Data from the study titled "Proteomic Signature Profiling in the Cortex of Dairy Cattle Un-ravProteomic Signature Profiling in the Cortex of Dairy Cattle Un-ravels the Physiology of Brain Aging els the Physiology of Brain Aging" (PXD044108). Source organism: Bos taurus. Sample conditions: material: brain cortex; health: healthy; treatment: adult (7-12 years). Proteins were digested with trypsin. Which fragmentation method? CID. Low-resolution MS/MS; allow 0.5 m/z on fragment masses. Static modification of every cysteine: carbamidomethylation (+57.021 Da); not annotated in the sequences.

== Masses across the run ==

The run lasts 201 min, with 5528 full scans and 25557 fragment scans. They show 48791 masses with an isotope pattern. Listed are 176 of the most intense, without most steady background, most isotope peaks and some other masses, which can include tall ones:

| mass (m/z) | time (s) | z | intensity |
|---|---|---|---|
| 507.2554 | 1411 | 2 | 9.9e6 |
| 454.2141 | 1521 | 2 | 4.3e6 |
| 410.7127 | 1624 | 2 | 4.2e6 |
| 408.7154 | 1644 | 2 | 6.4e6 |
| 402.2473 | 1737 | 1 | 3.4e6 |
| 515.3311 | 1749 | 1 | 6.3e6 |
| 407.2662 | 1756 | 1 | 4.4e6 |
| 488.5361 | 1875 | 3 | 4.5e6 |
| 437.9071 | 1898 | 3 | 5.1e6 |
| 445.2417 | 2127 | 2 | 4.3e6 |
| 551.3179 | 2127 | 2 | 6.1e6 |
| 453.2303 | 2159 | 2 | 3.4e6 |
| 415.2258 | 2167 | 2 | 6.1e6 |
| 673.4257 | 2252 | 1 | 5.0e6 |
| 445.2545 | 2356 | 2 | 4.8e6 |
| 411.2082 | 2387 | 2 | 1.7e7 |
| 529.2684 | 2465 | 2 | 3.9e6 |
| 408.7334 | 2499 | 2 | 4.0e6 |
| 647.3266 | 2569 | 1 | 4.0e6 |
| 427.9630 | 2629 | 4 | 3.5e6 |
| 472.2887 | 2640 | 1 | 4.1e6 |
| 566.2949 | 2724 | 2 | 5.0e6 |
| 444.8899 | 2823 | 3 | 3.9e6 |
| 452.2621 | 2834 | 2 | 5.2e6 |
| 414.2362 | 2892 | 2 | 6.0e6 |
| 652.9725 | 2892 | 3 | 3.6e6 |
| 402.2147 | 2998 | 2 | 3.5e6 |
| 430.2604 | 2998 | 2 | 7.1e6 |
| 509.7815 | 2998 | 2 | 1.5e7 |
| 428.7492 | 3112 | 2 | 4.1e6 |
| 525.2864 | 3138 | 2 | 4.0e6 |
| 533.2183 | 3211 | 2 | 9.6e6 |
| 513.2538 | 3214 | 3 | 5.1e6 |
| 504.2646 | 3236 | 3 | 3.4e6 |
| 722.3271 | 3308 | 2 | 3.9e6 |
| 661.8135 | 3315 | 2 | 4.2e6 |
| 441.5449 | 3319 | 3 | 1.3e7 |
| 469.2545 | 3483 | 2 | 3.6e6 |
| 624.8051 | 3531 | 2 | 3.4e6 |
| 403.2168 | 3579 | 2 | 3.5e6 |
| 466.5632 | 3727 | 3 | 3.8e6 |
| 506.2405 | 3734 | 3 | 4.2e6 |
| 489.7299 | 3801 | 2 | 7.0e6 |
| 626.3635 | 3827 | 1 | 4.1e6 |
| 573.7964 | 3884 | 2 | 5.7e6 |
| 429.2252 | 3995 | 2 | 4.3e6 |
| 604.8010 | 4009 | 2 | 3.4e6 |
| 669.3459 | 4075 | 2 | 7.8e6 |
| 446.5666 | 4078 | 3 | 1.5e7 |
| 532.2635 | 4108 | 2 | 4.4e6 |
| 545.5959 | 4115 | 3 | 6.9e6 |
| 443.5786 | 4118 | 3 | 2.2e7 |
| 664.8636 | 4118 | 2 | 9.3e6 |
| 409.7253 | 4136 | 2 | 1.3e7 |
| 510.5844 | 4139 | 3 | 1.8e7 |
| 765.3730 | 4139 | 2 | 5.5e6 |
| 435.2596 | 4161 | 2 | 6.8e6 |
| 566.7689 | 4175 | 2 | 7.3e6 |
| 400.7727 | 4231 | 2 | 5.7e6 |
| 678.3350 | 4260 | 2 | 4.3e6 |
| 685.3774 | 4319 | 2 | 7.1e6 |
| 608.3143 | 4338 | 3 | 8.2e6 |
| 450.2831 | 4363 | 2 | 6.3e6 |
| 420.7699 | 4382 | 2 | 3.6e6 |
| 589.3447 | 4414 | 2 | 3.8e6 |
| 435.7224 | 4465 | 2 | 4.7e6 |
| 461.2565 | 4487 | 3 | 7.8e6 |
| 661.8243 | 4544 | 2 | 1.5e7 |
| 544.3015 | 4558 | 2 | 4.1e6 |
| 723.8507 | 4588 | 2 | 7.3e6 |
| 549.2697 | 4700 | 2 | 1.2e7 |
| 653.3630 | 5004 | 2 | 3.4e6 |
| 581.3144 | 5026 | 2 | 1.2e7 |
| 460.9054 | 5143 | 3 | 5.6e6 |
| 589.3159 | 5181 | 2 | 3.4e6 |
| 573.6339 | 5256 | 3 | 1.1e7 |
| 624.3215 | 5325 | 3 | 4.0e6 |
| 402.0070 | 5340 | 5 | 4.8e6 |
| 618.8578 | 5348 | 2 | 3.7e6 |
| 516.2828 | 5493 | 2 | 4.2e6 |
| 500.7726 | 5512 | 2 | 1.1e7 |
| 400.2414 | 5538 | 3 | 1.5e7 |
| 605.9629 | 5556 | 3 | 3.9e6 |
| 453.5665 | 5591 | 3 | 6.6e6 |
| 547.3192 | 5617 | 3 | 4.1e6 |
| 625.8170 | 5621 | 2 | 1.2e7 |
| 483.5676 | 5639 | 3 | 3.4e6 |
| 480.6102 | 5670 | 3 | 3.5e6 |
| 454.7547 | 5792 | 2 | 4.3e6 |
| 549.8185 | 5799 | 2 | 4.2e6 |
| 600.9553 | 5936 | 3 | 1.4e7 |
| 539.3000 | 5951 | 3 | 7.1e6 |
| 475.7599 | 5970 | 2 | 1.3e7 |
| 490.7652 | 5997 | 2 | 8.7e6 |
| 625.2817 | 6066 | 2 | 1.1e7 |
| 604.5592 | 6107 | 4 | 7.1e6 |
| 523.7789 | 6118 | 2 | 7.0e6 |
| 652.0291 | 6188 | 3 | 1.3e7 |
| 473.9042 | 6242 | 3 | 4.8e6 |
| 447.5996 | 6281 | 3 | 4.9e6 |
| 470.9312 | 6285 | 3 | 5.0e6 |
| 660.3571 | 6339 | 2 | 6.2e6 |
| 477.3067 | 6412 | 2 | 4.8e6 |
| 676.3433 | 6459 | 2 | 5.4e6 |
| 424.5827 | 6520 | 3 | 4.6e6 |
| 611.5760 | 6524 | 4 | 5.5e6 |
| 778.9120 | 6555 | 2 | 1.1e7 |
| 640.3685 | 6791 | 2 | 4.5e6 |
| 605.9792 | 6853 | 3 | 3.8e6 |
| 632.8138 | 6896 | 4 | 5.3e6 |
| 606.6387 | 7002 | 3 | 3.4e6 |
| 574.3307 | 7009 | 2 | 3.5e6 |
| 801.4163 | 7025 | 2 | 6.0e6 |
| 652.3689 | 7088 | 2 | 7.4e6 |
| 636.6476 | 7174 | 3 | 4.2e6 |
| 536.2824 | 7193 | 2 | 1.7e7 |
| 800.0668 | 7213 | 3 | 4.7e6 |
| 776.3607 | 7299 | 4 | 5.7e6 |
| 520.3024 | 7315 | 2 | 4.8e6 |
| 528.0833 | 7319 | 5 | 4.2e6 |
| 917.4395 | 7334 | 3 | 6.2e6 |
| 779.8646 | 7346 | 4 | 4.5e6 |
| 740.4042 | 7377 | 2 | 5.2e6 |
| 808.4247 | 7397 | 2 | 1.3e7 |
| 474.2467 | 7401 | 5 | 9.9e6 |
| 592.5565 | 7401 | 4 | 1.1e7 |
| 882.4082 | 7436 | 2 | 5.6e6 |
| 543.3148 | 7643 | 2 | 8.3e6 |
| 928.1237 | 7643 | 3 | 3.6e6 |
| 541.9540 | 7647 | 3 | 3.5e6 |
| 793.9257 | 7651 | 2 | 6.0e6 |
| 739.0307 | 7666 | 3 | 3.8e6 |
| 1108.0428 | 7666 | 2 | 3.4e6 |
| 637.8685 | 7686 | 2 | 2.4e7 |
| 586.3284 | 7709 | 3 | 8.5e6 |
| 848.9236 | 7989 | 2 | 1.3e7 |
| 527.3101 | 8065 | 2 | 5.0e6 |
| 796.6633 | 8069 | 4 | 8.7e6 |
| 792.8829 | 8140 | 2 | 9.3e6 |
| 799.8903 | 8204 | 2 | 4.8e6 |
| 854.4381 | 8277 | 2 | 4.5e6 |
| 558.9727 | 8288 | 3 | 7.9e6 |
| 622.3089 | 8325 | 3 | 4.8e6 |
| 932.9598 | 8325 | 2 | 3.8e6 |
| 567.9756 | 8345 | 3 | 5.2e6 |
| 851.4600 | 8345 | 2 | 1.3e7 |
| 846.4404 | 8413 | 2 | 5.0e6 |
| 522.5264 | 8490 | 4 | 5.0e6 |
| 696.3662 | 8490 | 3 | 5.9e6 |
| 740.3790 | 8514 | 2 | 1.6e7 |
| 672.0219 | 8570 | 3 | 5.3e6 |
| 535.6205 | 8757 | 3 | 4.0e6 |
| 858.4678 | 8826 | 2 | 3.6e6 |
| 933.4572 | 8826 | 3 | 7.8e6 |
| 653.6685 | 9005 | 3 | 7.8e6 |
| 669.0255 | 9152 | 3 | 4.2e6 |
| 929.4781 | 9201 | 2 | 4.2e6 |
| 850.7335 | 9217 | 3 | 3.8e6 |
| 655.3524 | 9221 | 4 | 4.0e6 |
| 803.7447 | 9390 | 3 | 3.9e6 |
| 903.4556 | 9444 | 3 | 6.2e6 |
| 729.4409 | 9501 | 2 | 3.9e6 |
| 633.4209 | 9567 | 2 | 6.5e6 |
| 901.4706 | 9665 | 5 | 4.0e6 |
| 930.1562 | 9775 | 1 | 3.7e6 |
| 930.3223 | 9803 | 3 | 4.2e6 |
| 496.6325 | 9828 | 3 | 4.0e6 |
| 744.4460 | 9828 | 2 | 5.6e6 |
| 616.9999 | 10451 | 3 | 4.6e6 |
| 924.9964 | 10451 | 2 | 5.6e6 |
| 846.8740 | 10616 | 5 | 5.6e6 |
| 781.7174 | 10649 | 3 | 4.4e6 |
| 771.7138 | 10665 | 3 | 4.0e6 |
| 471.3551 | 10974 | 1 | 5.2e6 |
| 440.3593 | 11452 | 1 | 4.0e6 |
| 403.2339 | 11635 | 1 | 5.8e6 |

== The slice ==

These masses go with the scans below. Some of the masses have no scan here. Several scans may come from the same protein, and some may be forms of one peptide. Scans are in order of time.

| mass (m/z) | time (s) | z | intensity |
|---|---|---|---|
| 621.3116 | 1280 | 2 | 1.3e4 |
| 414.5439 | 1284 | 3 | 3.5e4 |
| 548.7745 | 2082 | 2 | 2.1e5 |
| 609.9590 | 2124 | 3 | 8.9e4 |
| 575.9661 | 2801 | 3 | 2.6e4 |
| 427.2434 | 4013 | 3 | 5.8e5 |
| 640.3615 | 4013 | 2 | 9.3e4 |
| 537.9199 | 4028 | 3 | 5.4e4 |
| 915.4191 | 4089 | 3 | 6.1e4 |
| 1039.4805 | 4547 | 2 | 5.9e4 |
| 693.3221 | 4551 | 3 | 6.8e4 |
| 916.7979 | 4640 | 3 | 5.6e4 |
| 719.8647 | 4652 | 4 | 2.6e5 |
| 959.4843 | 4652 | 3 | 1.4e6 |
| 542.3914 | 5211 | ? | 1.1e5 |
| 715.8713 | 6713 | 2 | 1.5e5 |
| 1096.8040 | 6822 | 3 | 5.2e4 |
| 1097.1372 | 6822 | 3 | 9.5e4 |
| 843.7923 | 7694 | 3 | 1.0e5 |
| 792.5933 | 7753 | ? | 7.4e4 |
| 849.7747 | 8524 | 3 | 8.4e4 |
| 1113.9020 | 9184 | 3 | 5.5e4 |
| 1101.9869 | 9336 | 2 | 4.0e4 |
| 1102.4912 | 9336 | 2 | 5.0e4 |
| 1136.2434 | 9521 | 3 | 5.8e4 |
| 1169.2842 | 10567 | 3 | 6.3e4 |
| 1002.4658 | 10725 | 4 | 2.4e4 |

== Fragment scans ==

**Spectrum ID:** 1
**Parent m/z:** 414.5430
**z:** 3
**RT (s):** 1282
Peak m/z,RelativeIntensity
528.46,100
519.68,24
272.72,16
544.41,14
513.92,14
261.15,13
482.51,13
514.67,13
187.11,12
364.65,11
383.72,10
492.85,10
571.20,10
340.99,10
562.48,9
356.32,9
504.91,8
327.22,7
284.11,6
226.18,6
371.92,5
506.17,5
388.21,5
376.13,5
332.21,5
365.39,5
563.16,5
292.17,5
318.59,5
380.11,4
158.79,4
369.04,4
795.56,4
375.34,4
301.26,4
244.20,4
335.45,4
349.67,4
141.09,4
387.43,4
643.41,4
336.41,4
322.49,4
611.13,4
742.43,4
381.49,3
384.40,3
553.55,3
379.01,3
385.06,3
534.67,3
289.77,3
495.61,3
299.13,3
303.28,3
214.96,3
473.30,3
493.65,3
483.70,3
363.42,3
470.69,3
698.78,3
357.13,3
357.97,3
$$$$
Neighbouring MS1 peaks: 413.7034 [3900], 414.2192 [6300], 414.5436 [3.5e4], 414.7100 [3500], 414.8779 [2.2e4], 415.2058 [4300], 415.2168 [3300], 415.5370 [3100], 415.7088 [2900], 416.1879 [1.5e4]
First choice: GEANKPTPADNK [99%]
Protein: Microtubule associated protein 6 (MAP6, E1B919)
Annotation: b2+ (187.11); y2+ (261.15); y5++ (272.72); b6++ (299.13); b7++ (349.67); y3+ (376.13); b10-H2O++ (482.51); y9++ (492.85); y10++ (528.46); y5+ (544.41); y7+ (742.43)

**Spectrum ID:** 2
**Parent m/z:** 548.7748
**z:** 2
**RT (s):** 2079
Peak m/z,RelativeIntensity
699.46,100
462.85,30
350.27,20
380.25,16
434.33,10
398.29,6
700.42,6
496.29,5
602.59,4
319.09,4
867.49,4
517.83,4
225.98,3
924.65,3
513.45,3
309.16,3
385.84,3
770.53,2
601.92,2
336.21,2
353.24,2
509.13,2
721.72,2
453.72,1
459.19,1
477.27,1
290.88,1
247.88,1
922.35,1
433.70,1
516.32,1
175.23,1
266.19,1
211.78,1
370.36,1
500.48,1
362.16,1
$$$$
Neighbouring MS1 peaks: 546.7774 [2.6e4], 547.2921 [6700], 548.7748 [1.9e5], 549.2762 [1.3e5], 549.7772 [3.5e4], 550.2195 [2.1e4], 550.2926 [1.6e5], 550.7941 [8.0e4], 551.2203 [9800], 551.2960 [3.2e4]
First choice: ATGPAPGPSGER [99%]
Protein: Microtubule associated protein 6 (MAP6, E1B919)
Annotation: b4-H2O+ (309.16); y7++ (350.27); b5-H2O+ (380.25); y8++ (385.84); b5+ (398.29); y9++ (434.33); y10++ (462.85); y11++ (513.45); y6+ (602.59); y7+ (699.46); y7+ isotope (700.42); y8+ (770.53); y9+ (867.49); y10+ (924.65)

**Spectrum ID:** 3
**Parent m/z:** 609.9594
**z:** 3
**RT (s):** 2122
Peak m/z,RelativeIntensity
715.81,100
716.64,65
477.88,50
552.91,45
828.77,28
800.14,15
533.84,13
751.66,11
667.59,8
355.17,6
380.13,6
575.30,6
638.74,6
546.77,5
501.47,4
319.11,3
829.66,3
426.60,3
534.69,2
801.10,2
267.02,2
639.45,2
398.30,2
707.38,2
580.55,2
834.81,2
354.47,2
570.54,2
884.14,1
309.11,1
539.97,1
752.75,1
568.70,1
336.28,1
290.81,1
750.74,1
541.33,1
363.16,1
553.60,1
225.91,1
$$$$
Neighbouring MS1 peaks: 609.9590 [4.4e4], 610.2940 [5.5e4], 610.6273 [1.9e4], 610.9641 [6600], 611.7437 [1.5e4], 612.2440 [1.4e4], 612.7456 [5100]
Compared with scan 2, this peptide measures about 731.32 Da heavier. Recurring here: scan 2's b5+. Shifted by that mass, divided by the ion's charge: scan 2's y7++ to 715.81 (y15++ here), y8++ to 751.66 (y16++ here), y9++ to 800.14 (y17++ here), y10++ to 828.77 (y18++ here).
First choice: ATGPAPGPSGERESGASSGR [99%]
Protein: Microtubule associated protein 6 (MAP6, E1B919)
Annotation: y3+ (319.11); b5-H2O+ (380.13); b5+ (398.30); y15+++ (477.88); y16+++ (501.47); y17+++ (533.84); y18+++ (552.91); y14++ or b15-H2O++ (667.59); y15++ (715.81); y16++ (751.66); y17++ (800.14); y18++ (828.77)

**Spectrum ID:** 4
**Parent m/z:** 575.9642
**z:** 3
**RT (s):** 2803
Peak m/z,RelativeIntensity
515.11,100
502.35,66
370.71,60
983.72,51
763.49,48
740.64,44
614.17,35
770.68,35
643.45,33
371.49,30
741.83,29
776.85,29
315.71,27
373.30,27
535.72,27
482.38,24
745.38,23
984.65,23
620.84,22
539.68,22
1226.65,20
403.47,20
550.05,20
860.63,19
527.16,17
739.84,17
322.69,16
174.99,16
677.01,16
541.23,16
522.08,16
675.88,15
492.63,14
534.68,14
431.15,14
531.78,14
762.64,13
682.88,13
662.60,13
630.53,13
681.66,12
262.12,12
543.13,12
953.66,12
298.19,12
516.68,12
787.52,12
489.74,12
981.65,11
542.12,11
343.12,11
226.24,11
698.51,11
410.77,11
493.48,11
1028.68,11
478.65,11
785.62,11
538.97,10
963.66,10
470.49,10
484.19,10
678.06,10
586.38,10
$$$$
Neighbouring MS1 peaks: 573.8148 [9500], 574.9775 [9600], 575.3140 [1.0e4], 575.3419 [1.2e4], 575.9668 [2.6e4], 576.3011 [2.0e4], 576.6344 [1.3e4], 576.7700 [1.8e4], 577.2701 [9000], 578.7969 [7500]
Compared with scan 1, the neutral mass is about 484.26 Da heavier. Shifted by that mass, divided by the ion's charge: that scan's y2+ to 745.38 (y6+ here), y3+ to 860.63 (y7+ here), y5+ to 1028.68 (y9+ here), y5++ to 515.11 (y9++ here), y7+ to 1226.65 (y11+ here).
First choice: GEANKPTPADN[Deamidated]KVIDR [99%]
Protein: Microtubule associated protein 6 (MAP6, E1B919)
Annotation: y1+ (174.99); y5++ (315.71); y6++ (373.30); y3+ (403.47); b10-H2O++ or b5-H2O+ (482.38); y4+ (502.35); y9++ (515.11); y11++ (614.17); y5+ (630.53); b13++ (662.60); b7+ (698.51); y6+ (745.38); y14++ (770.68); b15++ (776.85); y7+ (860.63); b10+ (981.65); y9+ (1028.68); y11+ (1226.65)

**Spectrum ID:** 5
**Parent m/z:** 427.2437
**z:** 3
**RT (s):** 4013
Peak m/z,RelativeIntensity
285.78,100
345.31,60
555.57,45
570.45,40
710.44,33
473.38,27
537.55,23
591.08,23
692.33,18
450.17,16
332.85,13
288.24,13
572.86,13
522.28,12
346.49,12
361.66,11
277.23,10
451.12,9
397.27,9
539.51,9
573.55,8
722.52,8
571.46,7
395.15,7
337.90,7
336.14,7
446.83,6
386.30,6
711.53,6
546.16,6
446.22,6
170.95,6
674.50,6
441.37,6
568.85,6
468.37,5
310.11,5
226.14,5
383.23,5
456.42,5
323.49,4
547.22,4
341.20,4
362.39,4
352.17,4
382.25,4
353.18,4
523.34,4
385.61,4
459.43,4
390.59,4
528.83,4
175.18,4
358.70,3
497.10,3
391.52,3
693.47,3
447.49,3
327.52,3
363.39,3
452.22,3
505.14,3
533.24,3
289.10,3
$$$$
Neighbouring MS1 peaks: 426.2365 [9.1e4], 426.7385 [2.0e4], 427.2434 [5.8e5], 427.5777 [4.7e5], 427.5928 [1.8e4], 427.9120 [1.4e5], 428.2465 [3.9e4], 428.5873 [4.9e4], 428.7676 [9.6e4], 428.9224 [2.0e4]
First choice: VATHLSTPQGLR [99%]
Protein: Tenascin-R (TNR, E1BKN2)
Annotation: y1+ (175.18); y5++ (285.78); y2+ (288.24); y3+ (345.31); y4+ (473.38); b5+ (522.28); b5+ isotope (523.34); y10++ (555.57); y5+ (570.45); y5+ isotope (571.46); y11++ (591.08); b7+ (710.44); b7+ isotope (711.53)

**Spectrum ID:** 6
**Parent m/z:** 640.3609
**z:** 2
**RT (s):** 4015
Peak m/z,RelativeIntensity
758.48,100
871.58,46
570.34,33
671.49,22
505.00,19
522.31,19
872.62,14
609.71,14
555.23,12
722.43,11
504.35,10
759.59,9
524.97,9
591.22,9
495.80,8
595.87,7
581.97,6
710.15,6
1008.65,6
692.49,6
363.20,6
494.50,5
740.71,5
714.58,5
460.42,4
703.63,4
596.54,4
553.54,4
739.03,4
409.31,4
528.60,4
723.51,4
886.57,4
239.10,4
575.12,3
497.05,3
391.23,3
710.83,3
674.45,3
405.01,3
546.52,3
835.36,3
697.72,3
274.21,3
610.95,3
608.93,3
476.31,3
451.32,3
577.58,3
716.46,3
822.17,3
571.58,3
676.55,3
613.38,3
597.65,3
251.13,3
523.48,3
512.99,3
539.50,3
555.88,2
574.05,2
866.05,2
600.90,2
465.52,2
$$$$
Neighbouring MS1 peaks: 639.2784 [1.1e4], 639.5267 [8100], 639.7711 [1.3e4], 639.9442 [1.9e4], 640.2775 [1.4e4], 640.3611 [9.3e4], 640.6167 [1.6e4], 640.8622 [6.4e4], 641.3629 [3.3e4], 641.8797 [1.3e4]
The same neutral mass as scan 5, at another charge and at about the same time. Recurring here: scan 5's b5+, y5+ and y10++.
First choice: VATHLSTPQGLR [99%]
Protein: Tenascin-R (TNR, E1BKN2)
Annotation: b4-H2O+ (391.23); b4+ (409.31); b5-H2O+ (504.35); y9++ (505.00); b5+ (522.31); b5+ isotope (523.48); y10++ (555.23); y5+ (570.34); y11++ or b6-H2O+ (591.22); y6+ (671.49); b7-H2O+ (692.49); y7+ (758.48); y7+ isotope (759.59); y8+ (871.58); y8+ isotope (872.62); y9+ (1008.65)

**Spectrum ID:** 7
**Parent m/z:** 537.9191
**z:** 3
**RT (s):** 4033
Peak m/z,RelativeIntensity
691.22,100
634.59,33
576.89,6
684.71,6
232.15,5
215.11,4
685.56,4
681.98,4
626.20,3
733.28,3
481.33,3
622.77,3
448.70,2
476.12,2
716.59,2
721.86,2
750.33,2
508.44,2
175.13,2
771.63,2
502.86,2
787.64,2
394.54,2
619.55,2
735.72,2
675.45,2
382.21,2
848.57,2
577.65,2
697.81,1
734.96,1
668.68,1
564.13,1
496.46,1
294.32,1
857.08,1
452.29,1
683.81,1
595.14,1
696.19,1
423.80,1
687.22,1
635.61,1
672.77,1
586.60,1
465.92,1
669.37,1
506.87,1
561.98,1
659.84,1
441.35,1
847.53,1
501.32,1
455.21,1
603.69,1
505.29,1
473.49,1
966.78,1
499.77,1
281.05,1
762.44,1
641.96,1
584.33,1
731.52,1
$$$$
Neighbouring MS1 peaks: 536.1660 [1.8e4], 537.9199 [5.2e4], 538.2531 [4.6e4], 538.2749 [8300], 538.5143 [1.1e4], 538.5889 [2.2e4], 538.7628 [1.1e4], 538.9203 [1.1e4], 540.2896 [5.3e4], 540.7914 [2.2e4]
First choice: ACLDDSYAGGEGLKR [99%]
Protein: IQ motif and Sec7 domain ArfGEF 1 (IQSEC1, A0AAA9TXB2)
Annotation: b2+ (232.15); b8++ (448.70); y9++ (476.12); y11++ (576.89); y12++ (634.59); y13-H2O++ (681.98); y13++ (691.22); y7+ (716.59)

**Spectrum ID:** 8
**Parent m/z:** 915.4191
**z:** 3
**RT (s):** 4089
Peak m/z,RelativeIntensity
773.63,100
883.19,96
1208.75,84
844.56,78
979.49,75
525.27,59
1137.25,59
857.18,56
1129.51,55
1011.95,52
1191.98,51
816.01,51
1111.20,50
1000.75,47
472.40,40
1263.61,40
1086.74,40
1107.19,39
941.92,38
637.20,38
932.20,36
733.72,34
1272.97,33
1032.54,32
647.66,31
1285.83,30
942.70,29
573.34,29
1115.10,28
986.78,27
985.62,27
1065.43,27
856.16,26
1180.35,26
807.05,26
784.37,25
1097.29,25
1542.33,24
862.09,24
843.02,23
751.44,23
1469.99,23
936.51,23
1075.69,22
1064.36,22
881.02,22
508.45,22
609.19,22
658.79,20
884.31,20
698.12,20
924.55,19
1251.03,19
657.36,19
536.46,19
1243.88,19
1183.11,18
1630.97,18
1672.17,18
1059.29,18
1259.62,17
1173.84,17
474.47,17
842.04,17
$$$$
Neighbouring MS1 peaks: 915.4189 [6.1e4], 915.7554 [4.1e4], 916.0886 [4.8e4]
First choice: AEGAGTEEEGTPKEN[Deamidated]EAQAAAETPEVK [65%]; alternatively AEGAGTEEEGTPKENEAQ[Deamidated]AAAETPEVK [10%]
The doubt is over which residue is modified.
Protein: Brain acid soluble protein 1 (BASP1, P80724), if the peptide is right
Annotation for the leading candidate: y4+ (472.40); y5+ (573.34); b15++ (751.44); y7+ (773.63); b16-H2O++ (807.05); b16++ (816.01); y8+ (844.56); y16++ (857.18); b20++ (986.78); y19++ (1000.75); b11+ (1032.54); y20++ (1065.43); b22++ (1086.74); b12+ or y21++ (1129.51); b23++ (1137.25); y22++ (1180.35); y23++ (1208.75); y25++ (1272.97)

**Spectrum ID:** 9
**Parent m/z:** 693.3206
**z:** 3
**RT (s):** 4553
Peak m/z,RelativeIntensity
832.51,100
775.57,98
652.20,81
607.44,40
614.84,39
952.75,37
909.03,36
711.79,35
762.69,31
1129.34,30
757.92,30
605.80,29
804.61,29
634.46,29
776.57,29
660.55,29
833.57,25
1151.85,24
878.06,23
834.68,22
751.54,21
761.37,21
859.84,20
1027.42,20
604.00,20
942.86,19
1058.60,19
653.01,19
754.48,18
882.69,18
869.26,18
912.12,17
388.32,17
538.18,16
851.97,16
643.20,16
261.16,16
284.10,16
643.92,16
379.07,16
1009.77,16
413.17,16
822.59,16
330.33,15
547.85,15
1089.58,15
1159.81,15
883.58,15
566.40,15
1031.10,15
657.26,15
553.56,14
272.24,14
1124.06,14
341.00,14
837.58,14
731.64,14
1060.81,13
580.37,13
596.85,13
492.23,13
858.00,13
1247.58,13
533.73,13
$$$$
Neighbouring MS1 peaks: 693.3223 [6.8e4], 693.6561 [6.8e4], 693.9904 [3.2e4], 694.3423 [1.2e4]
First choice: SGPGPTSGSGSTSSVGPADSVMR [90%]
Protein: Microtubule associated protein 6 (MAP6, E1B919)
Annotation: y3-NH3+ or y7++ (388.32); y4+ (492.23); y11++ (553.56); b7-H2O+ (566.40); y12++ (604.00); y5+ (607.44); b15-H2O++ (614.84); b16++ (652.20); y7+ (775.57); y7+ isotope (776.57); y8+ (832.51); y8+ isotope (833.57); b20++ (837.58); b21-H2O++ (878.06); b22++ (952.75)

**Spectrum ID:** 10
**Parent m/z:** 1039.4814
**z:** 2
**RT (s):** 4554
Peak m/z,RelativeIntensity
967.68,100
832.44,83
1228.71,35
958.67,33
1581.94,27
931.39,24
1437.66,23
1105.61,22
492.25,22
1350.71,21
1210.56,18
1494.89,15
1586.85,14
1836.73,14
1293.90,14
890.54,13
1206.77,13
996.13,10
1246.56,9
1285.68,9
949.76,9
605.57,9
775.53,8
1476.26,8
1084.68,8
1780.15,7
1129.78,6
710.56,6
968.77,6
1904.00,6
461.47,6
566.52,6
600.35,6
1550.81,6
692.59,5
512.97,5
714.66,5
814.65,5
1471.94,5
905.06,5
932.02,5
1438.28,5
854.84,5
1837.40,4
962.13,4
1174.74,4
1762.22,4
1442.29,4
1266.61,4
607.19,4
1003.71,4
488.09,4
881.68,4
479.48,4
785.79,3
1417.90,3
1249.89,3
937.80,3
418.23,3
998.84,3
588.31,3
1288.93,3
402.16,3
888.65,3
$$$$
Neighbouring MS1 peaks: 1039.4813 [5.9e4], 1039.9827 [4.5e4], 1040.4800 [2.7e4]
The same neutral mass as scan 9, in a different charge state and at about the same time. Recurring here: scan 9's y4+, y5+, y7+ and y8+.
First choice: SGPGPTSGSGSTSSVGPADSVMR [99%]
Protein: Microtubule associated protein 6 (MAP6, E1B919)
Annotation: b6-H2O+ (479.48); y4+ (492.25); b7-H2O+ (566.52); y5+ (607.19); y7+ (775.53); y8+ (832.44); y19++ (890.54); y9+ (931.39); y21-H2O++ (958.67); y21++ (967.68); y22++ (996.13); y11+ (1105.61); y12+ (1206.77); b15-H2O+ (1228.71); b15+ (1246.56); b16-H2O+ (1285.68); y13+ (1293.90); y14+ (1350.71); y15+ (1437.66); b18+ (1471.94); y16+ (1494.89); y17+ (1581.94); b19+ (1586.85); y20+ (1836.73); b22+ (1904.00)

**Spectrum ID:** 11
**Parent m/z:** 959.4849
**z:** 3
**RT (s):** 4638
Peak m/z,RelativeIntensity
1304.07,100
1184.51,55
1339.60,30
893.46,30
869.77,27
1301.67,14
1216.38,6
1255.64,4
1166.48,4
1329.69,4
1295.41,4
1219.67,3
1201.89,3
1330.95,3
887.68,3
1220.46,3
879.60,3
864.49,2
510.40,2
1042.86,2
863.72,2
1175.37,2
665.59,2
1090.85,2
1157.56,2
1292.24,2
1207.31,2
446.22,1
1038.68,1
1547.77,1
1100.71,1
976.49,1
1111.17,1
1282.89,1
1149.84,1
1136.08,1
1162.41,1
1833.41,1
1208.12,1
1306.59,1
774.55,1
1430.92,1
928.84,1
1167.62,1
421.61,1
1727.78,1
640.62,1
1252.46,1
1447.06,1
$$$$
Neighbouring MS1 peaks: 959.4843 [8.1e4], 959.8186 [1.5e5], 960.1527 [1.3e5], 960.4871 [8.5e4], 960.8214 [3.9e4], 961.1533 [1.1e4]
First choice: AQAPAAPADEVKPAETPAANSDQTVAVKE [99%]
Protein: Brain acid soluble protein 1 (BASP1, P80724)
Annotation: b6+ (510.40); y13++ (665.59); y17++ (864.49); y26+++ (869.77); y27+++ (893.46); y20++ (1042.86); y10+ (1090.85); b24++ (1166.48); y23-H2O++ (1175.37); y23++ (1184.51); b25++ (1216.38); y24++ (1219.67); y26++ (1304.07); y13+ (1329.69); y27++ (1339.60)

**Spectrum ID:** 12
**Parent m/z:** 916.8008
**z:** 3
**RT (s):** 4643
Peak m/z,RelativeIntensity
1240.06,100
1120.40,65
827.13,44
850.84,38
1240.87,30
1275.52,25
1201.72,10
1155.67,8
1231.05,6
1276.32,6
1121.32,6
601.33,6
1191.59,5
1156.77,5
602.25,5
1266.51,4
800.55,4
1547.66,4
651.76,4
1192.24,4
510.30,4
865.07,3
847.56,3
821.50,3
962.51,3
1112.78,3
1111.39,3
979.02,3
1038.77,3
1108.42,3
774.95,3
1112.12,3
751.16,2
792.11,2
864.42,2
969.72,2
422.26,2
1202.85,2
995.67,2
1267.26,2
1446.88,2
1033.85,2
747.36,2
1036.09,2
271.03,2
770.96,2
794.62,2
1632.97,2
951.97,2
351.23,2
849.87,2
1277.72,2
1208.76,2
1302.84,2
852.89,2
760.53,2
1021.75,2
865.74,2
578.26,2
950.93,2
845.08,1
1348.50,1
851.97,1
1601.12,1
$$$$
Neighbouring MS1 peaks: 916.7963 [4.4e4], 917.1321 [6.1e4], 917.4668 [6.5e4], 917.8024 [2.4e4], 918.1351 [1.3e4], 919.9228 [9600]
Relative to scan 11, the neutral mass is about 128.05 Da lighter. Recurring here: scan 11's b6+. Shifted by that mass, divided by the ion's charge: that scan's y10+ to 962.51 (y9+ here), y13+ to 1201.72 (y12+ here), y13++ to 601.33 (y12++ here), y17++ to 800.55 (y16++ here), y23++ to 1120.40 (y22++ here).
First choice: AQAPAAPADEVKPAETPAAN[Deamidated]SDQTVAVK [85%]; alternatively AQAPAAPADEVKPAETPAANSDQ[Deamidated]TVAVK [10%]
The doubt is over which residue is modified.
Protein: Brain acid soluble protein 1 (BASP1, P80724)
Annotation for the leading candidate: b5-NH3+ (422.26); b6+ (510.30); y12++ (601.33); y13++ (651.76); y16++ (800.55); y25+++ (827.13); y8+ (847.56); y26+++ (850.84); y17++ (864.42); y9+ (962.51); y19-H2O++ (969.72); y22++ (1120.40); y23++ (1155.67); y12+ (1201.72); y12+ isotope (1202.85); y25++ (1240.06); y26++ (1275.52); b15+ (1446.88); b16+ (1547.66)

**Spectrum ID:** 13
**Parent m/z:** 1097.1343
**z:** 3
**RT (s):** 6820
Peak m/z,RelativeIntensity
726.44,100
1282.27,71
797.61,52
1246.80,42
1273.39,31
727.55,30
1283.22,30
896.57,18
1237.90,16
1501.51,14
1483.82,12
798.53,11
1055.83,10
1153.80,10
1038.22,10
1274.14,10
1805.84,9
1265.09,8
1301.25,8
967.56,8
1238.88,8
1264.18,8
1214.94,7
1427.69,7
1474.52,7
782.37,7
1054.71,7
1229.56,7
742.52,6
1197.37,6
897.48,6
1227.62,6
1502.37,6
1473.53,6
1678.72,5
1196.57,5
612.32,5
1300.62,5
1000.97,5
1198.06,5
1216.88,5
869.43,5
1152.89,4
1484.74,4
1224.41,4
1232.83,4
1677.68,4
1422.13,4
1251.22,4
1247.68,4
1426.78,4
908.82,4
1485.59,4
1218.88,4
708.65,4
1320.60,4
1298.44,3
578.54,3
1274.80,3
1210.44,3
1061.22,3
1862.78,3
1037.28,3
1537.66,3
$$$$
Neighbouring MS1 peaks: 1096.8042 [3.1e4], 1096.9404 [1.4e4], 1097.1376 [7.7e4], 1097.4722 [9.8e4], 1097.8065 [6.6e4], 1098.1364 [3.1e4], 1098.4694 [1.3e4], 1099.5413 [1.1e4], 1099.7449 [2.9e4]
First choice: GHCQEGLCLCEEGFQGPDCSAVAPPEDLR with an M+1 precursor [65%]; alternatively GHCQEGLCLCEEGFQ[Deamidated]GPDCSAVAPPEDLR [30%]
A deamidated peptide is hard to tell from a heavier isotope of the unmodified one.
Protein: Tenascin-R (TNR, E1BKN2)
Annotation for the leading candidate: b5+ (612.32); y6+ (726.44); y6+ isotope (727.55); y14++ (742.52); b7+ (782.37); y7+ (797.61); y7+ isotope (798.53); y8+ (896.57); y8+ isotope (897.48); y17++ (908.82); y9+ (967.56); b18++ (1038.22); y10+ (1054.71); b9+ (1055.83); b22-H2O++ (1237.90); b22++ (1246.80); b23-H2O++ (1273.39); b23++ (1282.27); y13+ (1426.78); b12+ (1473.53); y14+ (1483.82); y14+ isotope (1484.74); b27++ (1501.51); b14+ (1677.68); b14+ isotope (1678.72); b15+ (1805.84); b16+ (1862.78)

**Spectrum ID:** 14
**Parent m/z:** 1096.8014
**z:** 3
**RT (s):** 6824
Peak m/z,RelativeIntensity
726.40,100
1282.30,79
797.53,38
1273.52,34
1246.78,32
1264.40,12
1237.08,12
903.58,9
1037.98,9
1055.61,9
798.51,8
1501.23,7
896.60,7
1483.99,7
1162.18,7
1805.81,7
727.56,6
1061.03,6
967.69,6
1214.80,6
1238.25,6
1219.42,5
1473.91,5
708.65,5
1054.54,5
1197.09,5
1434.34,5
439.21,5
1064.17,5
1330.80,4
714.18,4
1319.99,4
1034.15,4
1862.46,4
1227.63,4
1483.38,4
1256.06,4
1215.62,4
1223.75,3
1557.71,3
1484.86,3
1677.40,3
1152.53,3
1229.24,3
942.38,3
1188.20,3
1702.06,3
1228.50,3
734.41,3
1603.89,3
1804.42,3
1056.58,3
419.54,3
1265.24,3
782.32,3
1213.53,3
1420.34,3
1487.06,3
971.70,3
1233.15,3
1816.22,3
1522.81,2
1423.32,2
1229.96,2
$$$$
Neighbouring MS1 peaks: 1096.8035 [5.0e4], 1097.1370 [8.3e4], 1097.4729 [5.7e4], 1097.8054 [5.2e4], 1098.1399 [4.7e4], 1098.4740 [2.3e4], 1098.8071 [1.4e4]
First choice: GHCQEGLCLCEEGFQGPDCSAVAPPEDLR [99%]
Protein: Tenascin-R (TNR, E1BKN2)
Annotation: y13++ (714.18); y6+ (726.40); y6+ isotope (727.56); b7+ (782.32); y7+ (797.53); y7+ isotope (798.51); y8+ (896.60); b15++ (903.58); b8+ (942.38); y9+ (967.69); y10+ (1054.54); b9+ (1055.61); b9+ isotope (1056.58); b21++ (1197.09); y11+ (1214.80); b22++ (1246.78); b23++ (1282.30); y14+ (1483.99); y14+ isotope (1484.86); b27++ (1501.23); b28++ (1557.71); b15+ (1805.81)

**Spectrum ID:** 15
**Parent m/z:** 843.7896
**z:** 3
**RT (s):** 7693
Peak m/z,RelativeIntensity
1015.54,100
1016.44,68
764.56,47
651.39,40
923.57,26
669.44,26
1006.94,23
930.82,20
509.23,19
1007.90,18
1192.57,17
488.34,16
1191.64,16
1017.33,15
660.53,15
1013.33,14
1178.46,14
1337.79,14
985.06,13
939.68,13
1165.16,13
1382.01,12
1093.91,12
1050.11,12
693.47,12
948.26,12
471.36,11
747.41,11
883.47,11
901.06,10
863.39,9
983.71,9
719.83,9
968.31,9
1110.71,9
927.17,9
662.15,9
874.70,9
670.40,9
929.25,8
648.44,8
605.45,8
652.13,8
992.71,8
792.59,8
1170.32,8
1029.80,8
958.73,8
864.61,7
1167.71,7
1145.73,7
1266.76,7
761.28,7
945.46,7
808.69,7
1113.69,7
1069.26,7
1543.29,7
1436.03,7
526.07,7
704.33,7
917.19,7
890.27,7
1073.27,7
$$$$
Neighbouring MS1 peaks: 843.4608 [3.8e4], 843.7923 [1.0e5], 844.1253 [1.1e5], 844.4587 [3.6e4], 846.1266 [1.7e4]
First choice: LSGQLPSPSKPVPFTEVLYNAQR with an M+1 precursor [45%]; alternatively LSGQ[Deamidated]LPSPSKPVPFTEVLYNAQR [40%]
A deamidated peptide is hard to tell from a heavier isotope of the unmodified one.
Protein: Protein HP-20 homolog (Q2KIT0)
Annotation for the leading candidate: a5+ or y4-NH3+ (471.36); y4+ (488.34); y5+ (651.39); y11-H2O++ (660.53); y11++ (669.44); y6-NH3+ (747.41); y6+ (764.56); b17++ (883.47); y16++ (923.57); b18-H2O++ (930.82); b18++ (939.68); y8+ (992.71); y18++ (1015.54); b20-H2O++ (1069.26); b21++ (1113.69); b12+ (1191.64); y11+ (1337.79); b14+ (1436.03)

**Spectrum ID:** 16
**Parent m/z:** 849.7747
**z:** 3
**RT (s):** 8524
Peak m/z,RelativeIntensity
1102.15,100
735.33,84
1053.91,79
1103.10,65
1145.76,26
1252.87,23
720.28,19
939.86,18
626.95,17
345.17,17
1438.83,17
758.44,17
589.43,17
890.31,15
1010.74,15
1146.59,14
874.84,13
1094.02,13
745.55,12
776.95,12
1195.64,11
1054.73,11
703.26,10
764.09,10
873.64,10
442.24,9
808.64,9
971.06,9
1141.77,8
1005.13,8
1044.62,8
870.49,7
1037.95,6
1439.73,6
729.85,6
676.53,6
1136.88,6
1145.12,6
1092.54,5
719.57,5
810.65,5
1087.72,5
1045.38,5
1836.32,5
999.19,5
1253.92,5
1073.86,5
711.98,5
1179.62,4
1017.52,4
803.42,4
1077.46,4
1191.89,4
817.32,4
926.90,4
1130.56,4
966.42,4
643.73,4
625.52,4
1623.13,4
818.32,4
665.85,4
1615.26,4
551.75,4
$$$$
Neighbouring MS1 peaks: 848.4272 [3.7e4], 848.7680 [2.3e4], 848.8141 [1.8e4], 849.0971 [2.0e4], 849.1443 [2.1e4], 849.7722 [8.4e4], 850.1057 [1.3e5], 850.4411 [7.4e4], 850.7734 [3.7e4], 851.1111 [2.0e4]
First choice: CPSPPMVNLISVGGQHQGVFGLPR [99%]
Protein: Palmitoyl-protein thioesterase 1 (PPT1, P45478)
Annotation: b3+ (345.17); b4+ (442.24); y5+ (589.43); y12++ or y18+++ (626.95); y13++ (676.53); y14++ (720.28); y21+++ (735.33); y7+ (745.55); y22-H2O+++ or y22-NH3+++ (758.44); y8+ (873.64); y17++ (890.31); y18++ (939.86); b19-H2O++ (971.06); y19++ (1005.13); y9+ (1010.74); y20++ or b20++ (1053.91); b10-NH3+ (1092.54); y21++ (1102.15); y22-H2O++ (1136.88); y22++ (1145.76); b11-NH3+ (1179.62); y11+ (1195.64); y12+ (1252.87); y12+ isotope (1253.92); y14+ (1438.83); y14+ isotope (1439.73)

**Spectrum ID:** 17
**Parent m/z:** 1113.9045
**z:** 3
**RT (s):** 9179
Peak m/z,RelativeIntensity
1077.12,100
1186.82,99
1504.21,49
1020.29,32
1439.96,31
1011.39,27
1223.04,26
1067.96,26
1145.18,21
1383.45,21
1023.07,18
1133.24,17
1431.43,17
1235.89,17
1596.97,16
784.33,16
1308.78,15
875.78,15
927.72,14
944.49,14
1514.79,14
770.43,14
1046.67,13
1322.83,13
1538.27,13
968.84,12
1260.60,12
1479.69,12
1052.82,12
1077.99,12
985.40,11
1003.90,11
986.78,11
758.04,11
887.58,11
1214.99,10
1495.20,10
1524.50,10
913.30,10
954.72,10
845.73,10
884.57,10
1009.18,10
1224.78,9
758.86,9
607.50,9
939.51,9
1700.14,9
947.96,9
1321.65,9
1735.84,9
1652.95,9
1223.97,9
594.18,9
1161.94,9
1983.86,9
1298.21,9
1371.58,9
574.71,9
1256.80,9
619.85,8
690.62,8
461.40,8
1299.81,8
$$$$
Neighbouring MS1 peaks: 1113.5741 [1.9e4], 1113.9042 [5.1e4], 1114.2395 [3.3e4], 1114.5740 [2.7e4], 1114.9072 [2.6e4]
First choice: ICTLVHTAMDNPADLTATNITPTEALLQWK with an M+1 precursor [90%]
Protein: Tenascin-R (TNR, E1BKN2)
Annotation: y3+ (461.40); y13++ (758.04); b14++ (770.43); y7+ (887.58); b17++ (913.30); b19++ (1020.29); b20++ (1077.12); y10+ (1186.82); y11+ (1299.81); b26++ (1383.45); b27++ (1439.96); b28++ (1504.21); y13+ (1514.79); y28-H2O++ (1524.50); b29++ (1596.97); b15+ (1652.95); b16-H2O+ (1735.84)

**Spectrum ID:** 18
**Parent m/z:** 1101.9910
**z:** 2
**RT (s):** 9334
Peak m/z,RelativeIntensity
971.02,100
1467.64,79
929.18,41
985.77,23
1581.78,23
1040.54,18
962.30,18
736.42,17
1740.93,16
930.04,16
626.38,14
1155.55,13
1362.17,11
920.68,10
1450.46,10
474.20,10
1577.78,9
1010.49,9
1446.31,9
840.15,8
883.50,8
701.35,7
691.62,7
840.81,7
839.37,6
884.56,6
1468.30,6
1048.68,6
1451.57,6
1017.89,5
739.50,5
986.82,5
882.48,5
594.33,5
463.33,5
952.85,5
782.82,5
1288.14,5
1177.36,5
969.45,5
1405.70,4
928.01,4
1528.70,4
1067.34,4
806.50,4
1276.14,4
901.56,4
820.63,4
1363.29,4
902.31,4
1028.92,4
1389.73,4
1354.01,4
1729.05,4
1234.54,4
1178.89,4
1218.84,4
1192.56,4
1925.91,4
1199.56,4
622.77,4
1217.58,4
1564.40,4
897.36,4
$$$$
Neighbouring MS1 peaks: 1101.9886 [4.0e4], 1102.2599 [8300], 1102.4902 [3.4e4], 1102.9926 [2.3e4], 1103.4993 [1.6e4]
First choice: DFPDFNPSQDAETLYNAMK [99%]
Protein: Annexin A6 (ANXA6, P79134)
Annotation: y4+ (463.33); a5+ (594.33); y5+ (626.38); b6+ (736.42); y6+ (739.50); b8-H2O+ (902.31); b8+ (920.68); y17-H2O++ (962.30); y8+ (969.45); y17++ (971.02); y9+ (1040.54); b9+ (1048.68); y10+ (1155.55); b11-NH3+ (1217.58); b11+ (1234.54); y13+ (1467.64); b14+ (1577.78); y14+ (1581.78); y15+ (1729.05); b15+ (1740.93); b17+ (1925.91)

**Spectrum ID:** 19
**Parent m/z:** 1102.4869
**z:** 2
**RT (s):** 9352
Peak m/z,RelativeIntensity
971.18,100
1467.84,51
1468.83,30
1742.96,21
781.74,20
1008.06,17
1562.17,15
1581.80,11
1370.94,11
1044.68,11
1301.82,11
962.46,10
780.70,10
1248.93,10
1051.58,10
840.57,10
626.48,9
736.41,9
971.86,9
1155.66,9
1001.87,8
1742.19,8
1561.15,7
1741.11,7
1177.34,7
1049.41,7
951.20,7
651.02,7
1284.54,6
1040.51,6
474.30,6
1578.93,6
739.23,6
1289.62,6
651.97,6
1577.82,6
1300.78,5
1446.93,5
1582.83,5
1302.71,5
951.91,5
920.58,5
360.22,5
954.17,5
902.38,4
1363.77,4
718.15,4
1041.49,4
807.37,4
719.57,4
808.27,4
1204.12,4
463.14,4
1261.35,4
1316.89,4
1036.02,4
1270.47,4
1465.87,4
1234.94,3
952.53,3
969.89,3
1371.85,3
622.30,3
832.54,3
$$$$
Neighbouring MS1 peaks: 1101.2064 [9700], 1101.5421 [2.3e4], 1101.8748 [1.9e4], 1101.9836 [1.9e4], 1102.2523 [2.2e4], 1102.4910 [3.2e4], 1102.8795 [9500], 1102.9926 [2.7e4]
First choice: DFPDFNPSQDAETLYNAMK with an M+1 precursor [60%]; alternatively DFPDFNPSQ[Deamidated]DAETLYNAMK [30%]
A deamidated peptide is hard to tell from a heavier isotope of the unmodified one.
Protein: Annexin A6 (ANXA6, P79134)
Annotation for the leading candidate: b3+ (360.22); b5+ (622.30); y5+ (626.48); b6+ (736.41); y7+ (840.57); b8-H2O+ (902.38); b8+ (920.58); y8-NH3+ (952.53); y17++ (971.18); y9+ (1040.51); y9+ isotope (1041.49); y18++ (1044.68); y10+ (1155.66); b12+ (1363.77); y12+ (1370.94); y12+ isotope (1371.85); y13+ (1467.84); y13+ isotope (1468.83); b14+ (1577.82); b14+ isotope (1578.93); y14+ (1581.80); y14+ isotope (1582.83)

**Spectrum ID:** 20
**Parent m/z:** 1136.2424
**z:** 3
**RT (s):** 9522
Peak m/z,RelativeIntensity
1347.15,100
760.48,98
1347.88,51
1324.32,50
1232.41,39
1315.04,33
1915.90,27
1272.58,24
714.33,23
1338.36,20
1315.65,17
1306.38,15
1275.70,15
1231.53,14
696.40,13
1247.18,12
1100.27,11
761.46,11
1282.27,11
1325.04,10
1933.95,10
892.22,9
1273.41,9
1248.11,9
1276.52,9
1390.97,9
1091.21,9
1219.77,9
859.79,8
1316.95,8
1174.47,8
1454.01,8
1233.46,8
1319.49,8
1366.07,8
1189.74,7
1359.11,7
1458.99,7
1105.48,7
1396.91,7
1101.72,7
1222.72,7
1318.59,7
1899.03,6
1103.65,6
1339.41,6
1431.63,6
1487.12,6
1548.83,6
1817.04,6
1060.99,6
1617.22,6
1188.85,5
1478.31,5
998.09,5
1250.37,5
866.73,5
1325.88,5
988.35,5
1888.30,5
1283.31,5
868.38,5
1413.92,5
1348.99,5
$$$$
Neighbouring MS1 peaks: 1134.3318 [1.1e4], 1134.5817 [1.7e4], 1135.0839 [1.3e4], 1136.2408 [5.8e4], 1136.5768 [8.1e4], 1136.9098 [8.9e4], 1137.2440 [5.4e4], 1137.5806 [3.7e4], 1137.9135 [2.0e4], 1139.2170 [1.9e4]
First choice: ATLTDLVPGTEYGIGISAIMNSQQSVPATMNAR [90%]
Protein: Tenascin-R (TNR, E1BKN2)
Annotation: b7-H2O+ (696.40); b7+ (714.33); y7+ (760.48); y7+ isotope (761.46); y16++ (859.79); b9+ (868.38); y19++ (988.35); y23++ (1219.77); b24++ (1231.53); y12-NH3+ (1272.58); y12-NH3+ isotope (1273.41); b26-H2O++ (1315.04); b13+ (1318.59); b26++ (1324.32); y26-H2O++ (1338.36); y26++ (1347.15); y27++ (1396.91); b14+ (1431.63); b29++ (1458.99)

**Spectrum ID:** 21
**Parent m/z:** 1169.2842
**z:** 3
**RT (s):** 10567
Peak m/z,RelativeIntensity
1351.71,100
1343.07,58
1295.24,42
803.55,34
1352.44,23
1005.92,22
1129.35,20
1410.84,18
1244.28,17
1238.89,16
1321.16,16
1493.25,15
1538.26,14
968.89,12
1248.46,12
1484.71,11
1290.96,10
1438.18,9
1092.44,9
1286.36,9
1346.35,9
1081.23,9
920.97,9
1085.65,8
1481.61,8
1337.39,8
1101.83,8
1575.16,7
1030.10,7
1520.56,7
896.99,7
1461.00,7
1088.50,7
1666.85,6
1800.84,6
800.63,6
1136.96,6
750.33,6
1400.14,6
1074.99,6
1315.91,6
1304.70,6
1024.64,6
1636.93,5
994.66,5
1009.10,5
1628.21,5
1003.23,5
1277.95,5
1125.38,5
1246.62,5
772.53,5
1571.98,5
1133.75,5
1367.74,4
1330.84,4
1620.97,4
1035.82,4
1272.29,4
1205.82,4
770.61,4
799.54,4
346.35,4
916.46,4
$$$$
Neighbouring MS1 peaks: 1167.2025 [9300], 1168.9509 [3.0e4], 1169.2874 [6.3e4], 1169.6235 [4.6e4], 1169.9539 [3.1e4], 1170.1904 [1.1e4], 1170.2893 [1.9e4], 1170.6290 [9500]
First choice: LTLLNLQGNPLCQAEGSSEHLAELLPSVSSILT with an M+1 precursor [90%]
Protein: Geranylgeranyl transferase type-2 subunit alpha (RABGGTA, Q5EA80)
Annotation: y3+ (346.35); y8+ (803.55); y9+ (916.46); y18++ (920.97); b23++ (1238.89); b24-H2O++ (1286.36); b24++ (1295.24); y13+ or b25-H2O++ (1343.07); y26-H2O++ (1346.35); b25++ (1351.71); b26++ (1400.14); b28-NH3++ or b28-H2O++ (1484.71); b28++ (1493.25)

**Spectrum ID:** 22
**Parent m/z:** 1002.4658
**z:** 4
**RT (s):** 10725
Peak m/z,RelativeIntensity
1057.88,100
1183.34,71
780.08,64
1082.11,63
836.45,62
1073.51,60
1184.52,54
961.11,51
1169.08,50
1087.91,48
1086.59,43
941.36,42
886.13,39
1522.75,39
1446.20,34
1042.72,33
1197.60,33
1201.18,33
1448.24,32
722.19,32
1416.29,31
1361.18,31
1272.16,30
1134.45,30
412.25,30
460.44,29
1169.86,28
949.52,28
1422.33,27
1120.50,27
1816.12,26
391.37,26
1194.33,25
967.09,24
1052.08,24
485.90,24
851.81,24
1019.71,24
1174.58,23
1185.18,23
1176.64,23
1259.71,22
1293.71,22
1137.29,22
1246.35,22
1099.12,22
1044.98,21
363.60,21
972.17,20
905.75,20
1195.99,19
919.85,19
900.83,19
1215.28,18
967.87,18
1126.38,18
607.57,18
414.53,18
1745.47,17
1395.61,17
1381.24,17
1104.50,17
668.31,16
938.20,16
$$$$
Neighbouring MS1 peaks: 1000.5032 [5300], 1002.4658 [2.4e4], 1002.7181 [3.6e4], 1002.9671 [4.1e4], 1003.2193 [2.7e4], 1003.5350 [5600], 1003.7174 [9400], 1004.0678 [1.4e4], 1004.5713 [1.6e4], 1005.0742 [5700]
First choice: DCAGVILYSAECATQVALDGIQCLGGNGYINDFPMGR with an M+1 precursor [40%]; alternatively DCAGVILYSAECATQVALDGIQCLGGN[Deamidated]GYINDFPMGR [35%]; alternatively DCAGVILYSAECATQVALDGIQ[Deamidated]CLGGNGYINDFPMGR [5%]
A deamidated peptide is hard to tell from a heavier isotope of the unmodified one.
Protein: Isovaleryl-CoA dehydrogenase, mitochondrial (IVD, Q3SZI8)
Annotation for the leading candidate: y6+ (722.19); y7+ (836.45); y8+ (949.52); b19++ (1019.71); y19++ (1042.72); y20++ (1099.12); b21++ (1104.50); y21++ (1134.45)

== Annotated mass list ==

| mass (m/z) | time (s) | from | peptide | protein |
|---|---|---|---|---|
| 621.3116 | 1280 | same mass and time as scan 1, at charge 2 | GEANKPTPADNK | MAP6 |
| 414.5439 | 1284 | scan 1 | GEANKPTPADNK | MAP6 |
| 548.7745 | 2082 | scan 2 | ATGPAPGPSGER | MAP6 |
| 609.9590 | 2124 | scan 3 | ATGPAPGPSGERESGASSGR | MAP6 |
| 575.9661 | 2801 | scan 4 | GEANKPTPADN[Deamidated]KVIDR | MAP6 |
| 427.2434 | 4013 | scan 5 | VATHLSTPQGLR | TNR |
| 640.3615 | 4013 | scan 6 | VATHLSTPQGLR | TNR |
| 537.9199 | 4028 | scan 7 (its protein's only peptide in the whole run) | ACLDDSYAGGEGLKR | IQSEC1 (rests on one peptide) |
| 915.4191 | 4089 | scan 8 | AEGAGTEEEGTPKEN[Deamidated]EAQAAAETPEVK (uncertain) | BASP1, if the peptide is right |
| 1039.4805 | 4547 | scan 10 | SGPGPTSGSGSTSSVGPADSVMR | MAP6 |
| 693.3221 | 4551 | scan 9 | SGPGPTSGSGSTSSVGPADSVMR | MAP6 |
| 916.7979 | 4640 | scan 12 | AQAPAAPADEVKPAETPAAN[Deamidated]SDQTVAVK (site uncertain) | BASP1 |
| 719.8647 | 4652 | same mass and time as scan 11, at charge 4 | AQAPAAPADEVKPAETPAANSDQTVAVKE | BASP1 |
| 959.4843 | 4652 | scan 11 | AQAPAAPADEVKPAETPAANSDQTVAVKE | BASP1 |
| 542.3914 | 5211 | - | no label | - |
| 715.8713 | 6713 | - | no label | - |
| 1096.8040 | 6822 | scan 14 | GHCQEGLCLCEEGFQGPDCSAVAPPEDLR | TNR |
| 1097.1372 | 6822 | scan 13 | GHCQEGLCLCEEGFQGPDCSAVAPPEDLR with an M+1 precursor (uncertain) | TNR |
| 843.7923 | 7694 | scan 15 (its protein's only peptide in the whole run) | LSGQLPSPSKPVPFTEVLYNAQR with an M+1 precursor (uncertain) | Protein HP-20 homolog (Q2KIT0) (rests on one peptide) |
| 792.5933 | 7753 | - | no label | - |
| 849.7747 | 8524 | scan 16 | CPSPPMVNLISVGGQHQGVFGLPR | PPT1 |
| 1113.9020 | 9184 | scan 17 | ICTLVHTAMDNPADLTATNITPTEALLQWK with an M+1 precursor | TNR |
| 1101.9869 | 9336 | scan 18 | DFPDFNPSQDAETLYNAMK | ANXA6 |
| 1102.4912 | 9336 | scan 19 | DFPDFNPSQDAETLYNAMK with an M+1 precursor (uncertain) | ANXA6 |
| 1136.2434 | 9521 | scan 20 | ATLTDLVPGTEYGIGISAIMNSQQSVPATMNAR | TNR |
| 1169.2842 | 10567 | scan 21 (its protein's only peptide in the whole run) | LTLLNLQGNPLCQAEGSSEHLAELLPSVSSILT with an M+1 precursor | RABGGTA (rests on one peptide) |
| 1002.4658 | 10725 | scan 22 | DCAGVILYSAECATQVALDGIQCLGGNGYINDFPMGR with an M+1 precursor (uncertain) | IVD |

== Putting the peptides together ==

- Scans 1, 2, 3, 4, 9 and 10: 5 peptides of Microtubule associated protein 6 (MAP6, E1B919). These scans cover residues 76-118 and 502-517 of its 912 residues.
- Scans 5, 6, 13, 14, 17 and 20: 4 peptides of Tenascin-R (TNR, E1BKN2). These scans cover residues 305-333, 411-422, 651-683 and 945-974 of its 1358 residues.
- Scans 11 and 12: 2 peptides of Brain acid soluble protein 1 (BASP1, P80724). These scans cover residues 199-227 of its 227 residues. Scan 8 may belong here too.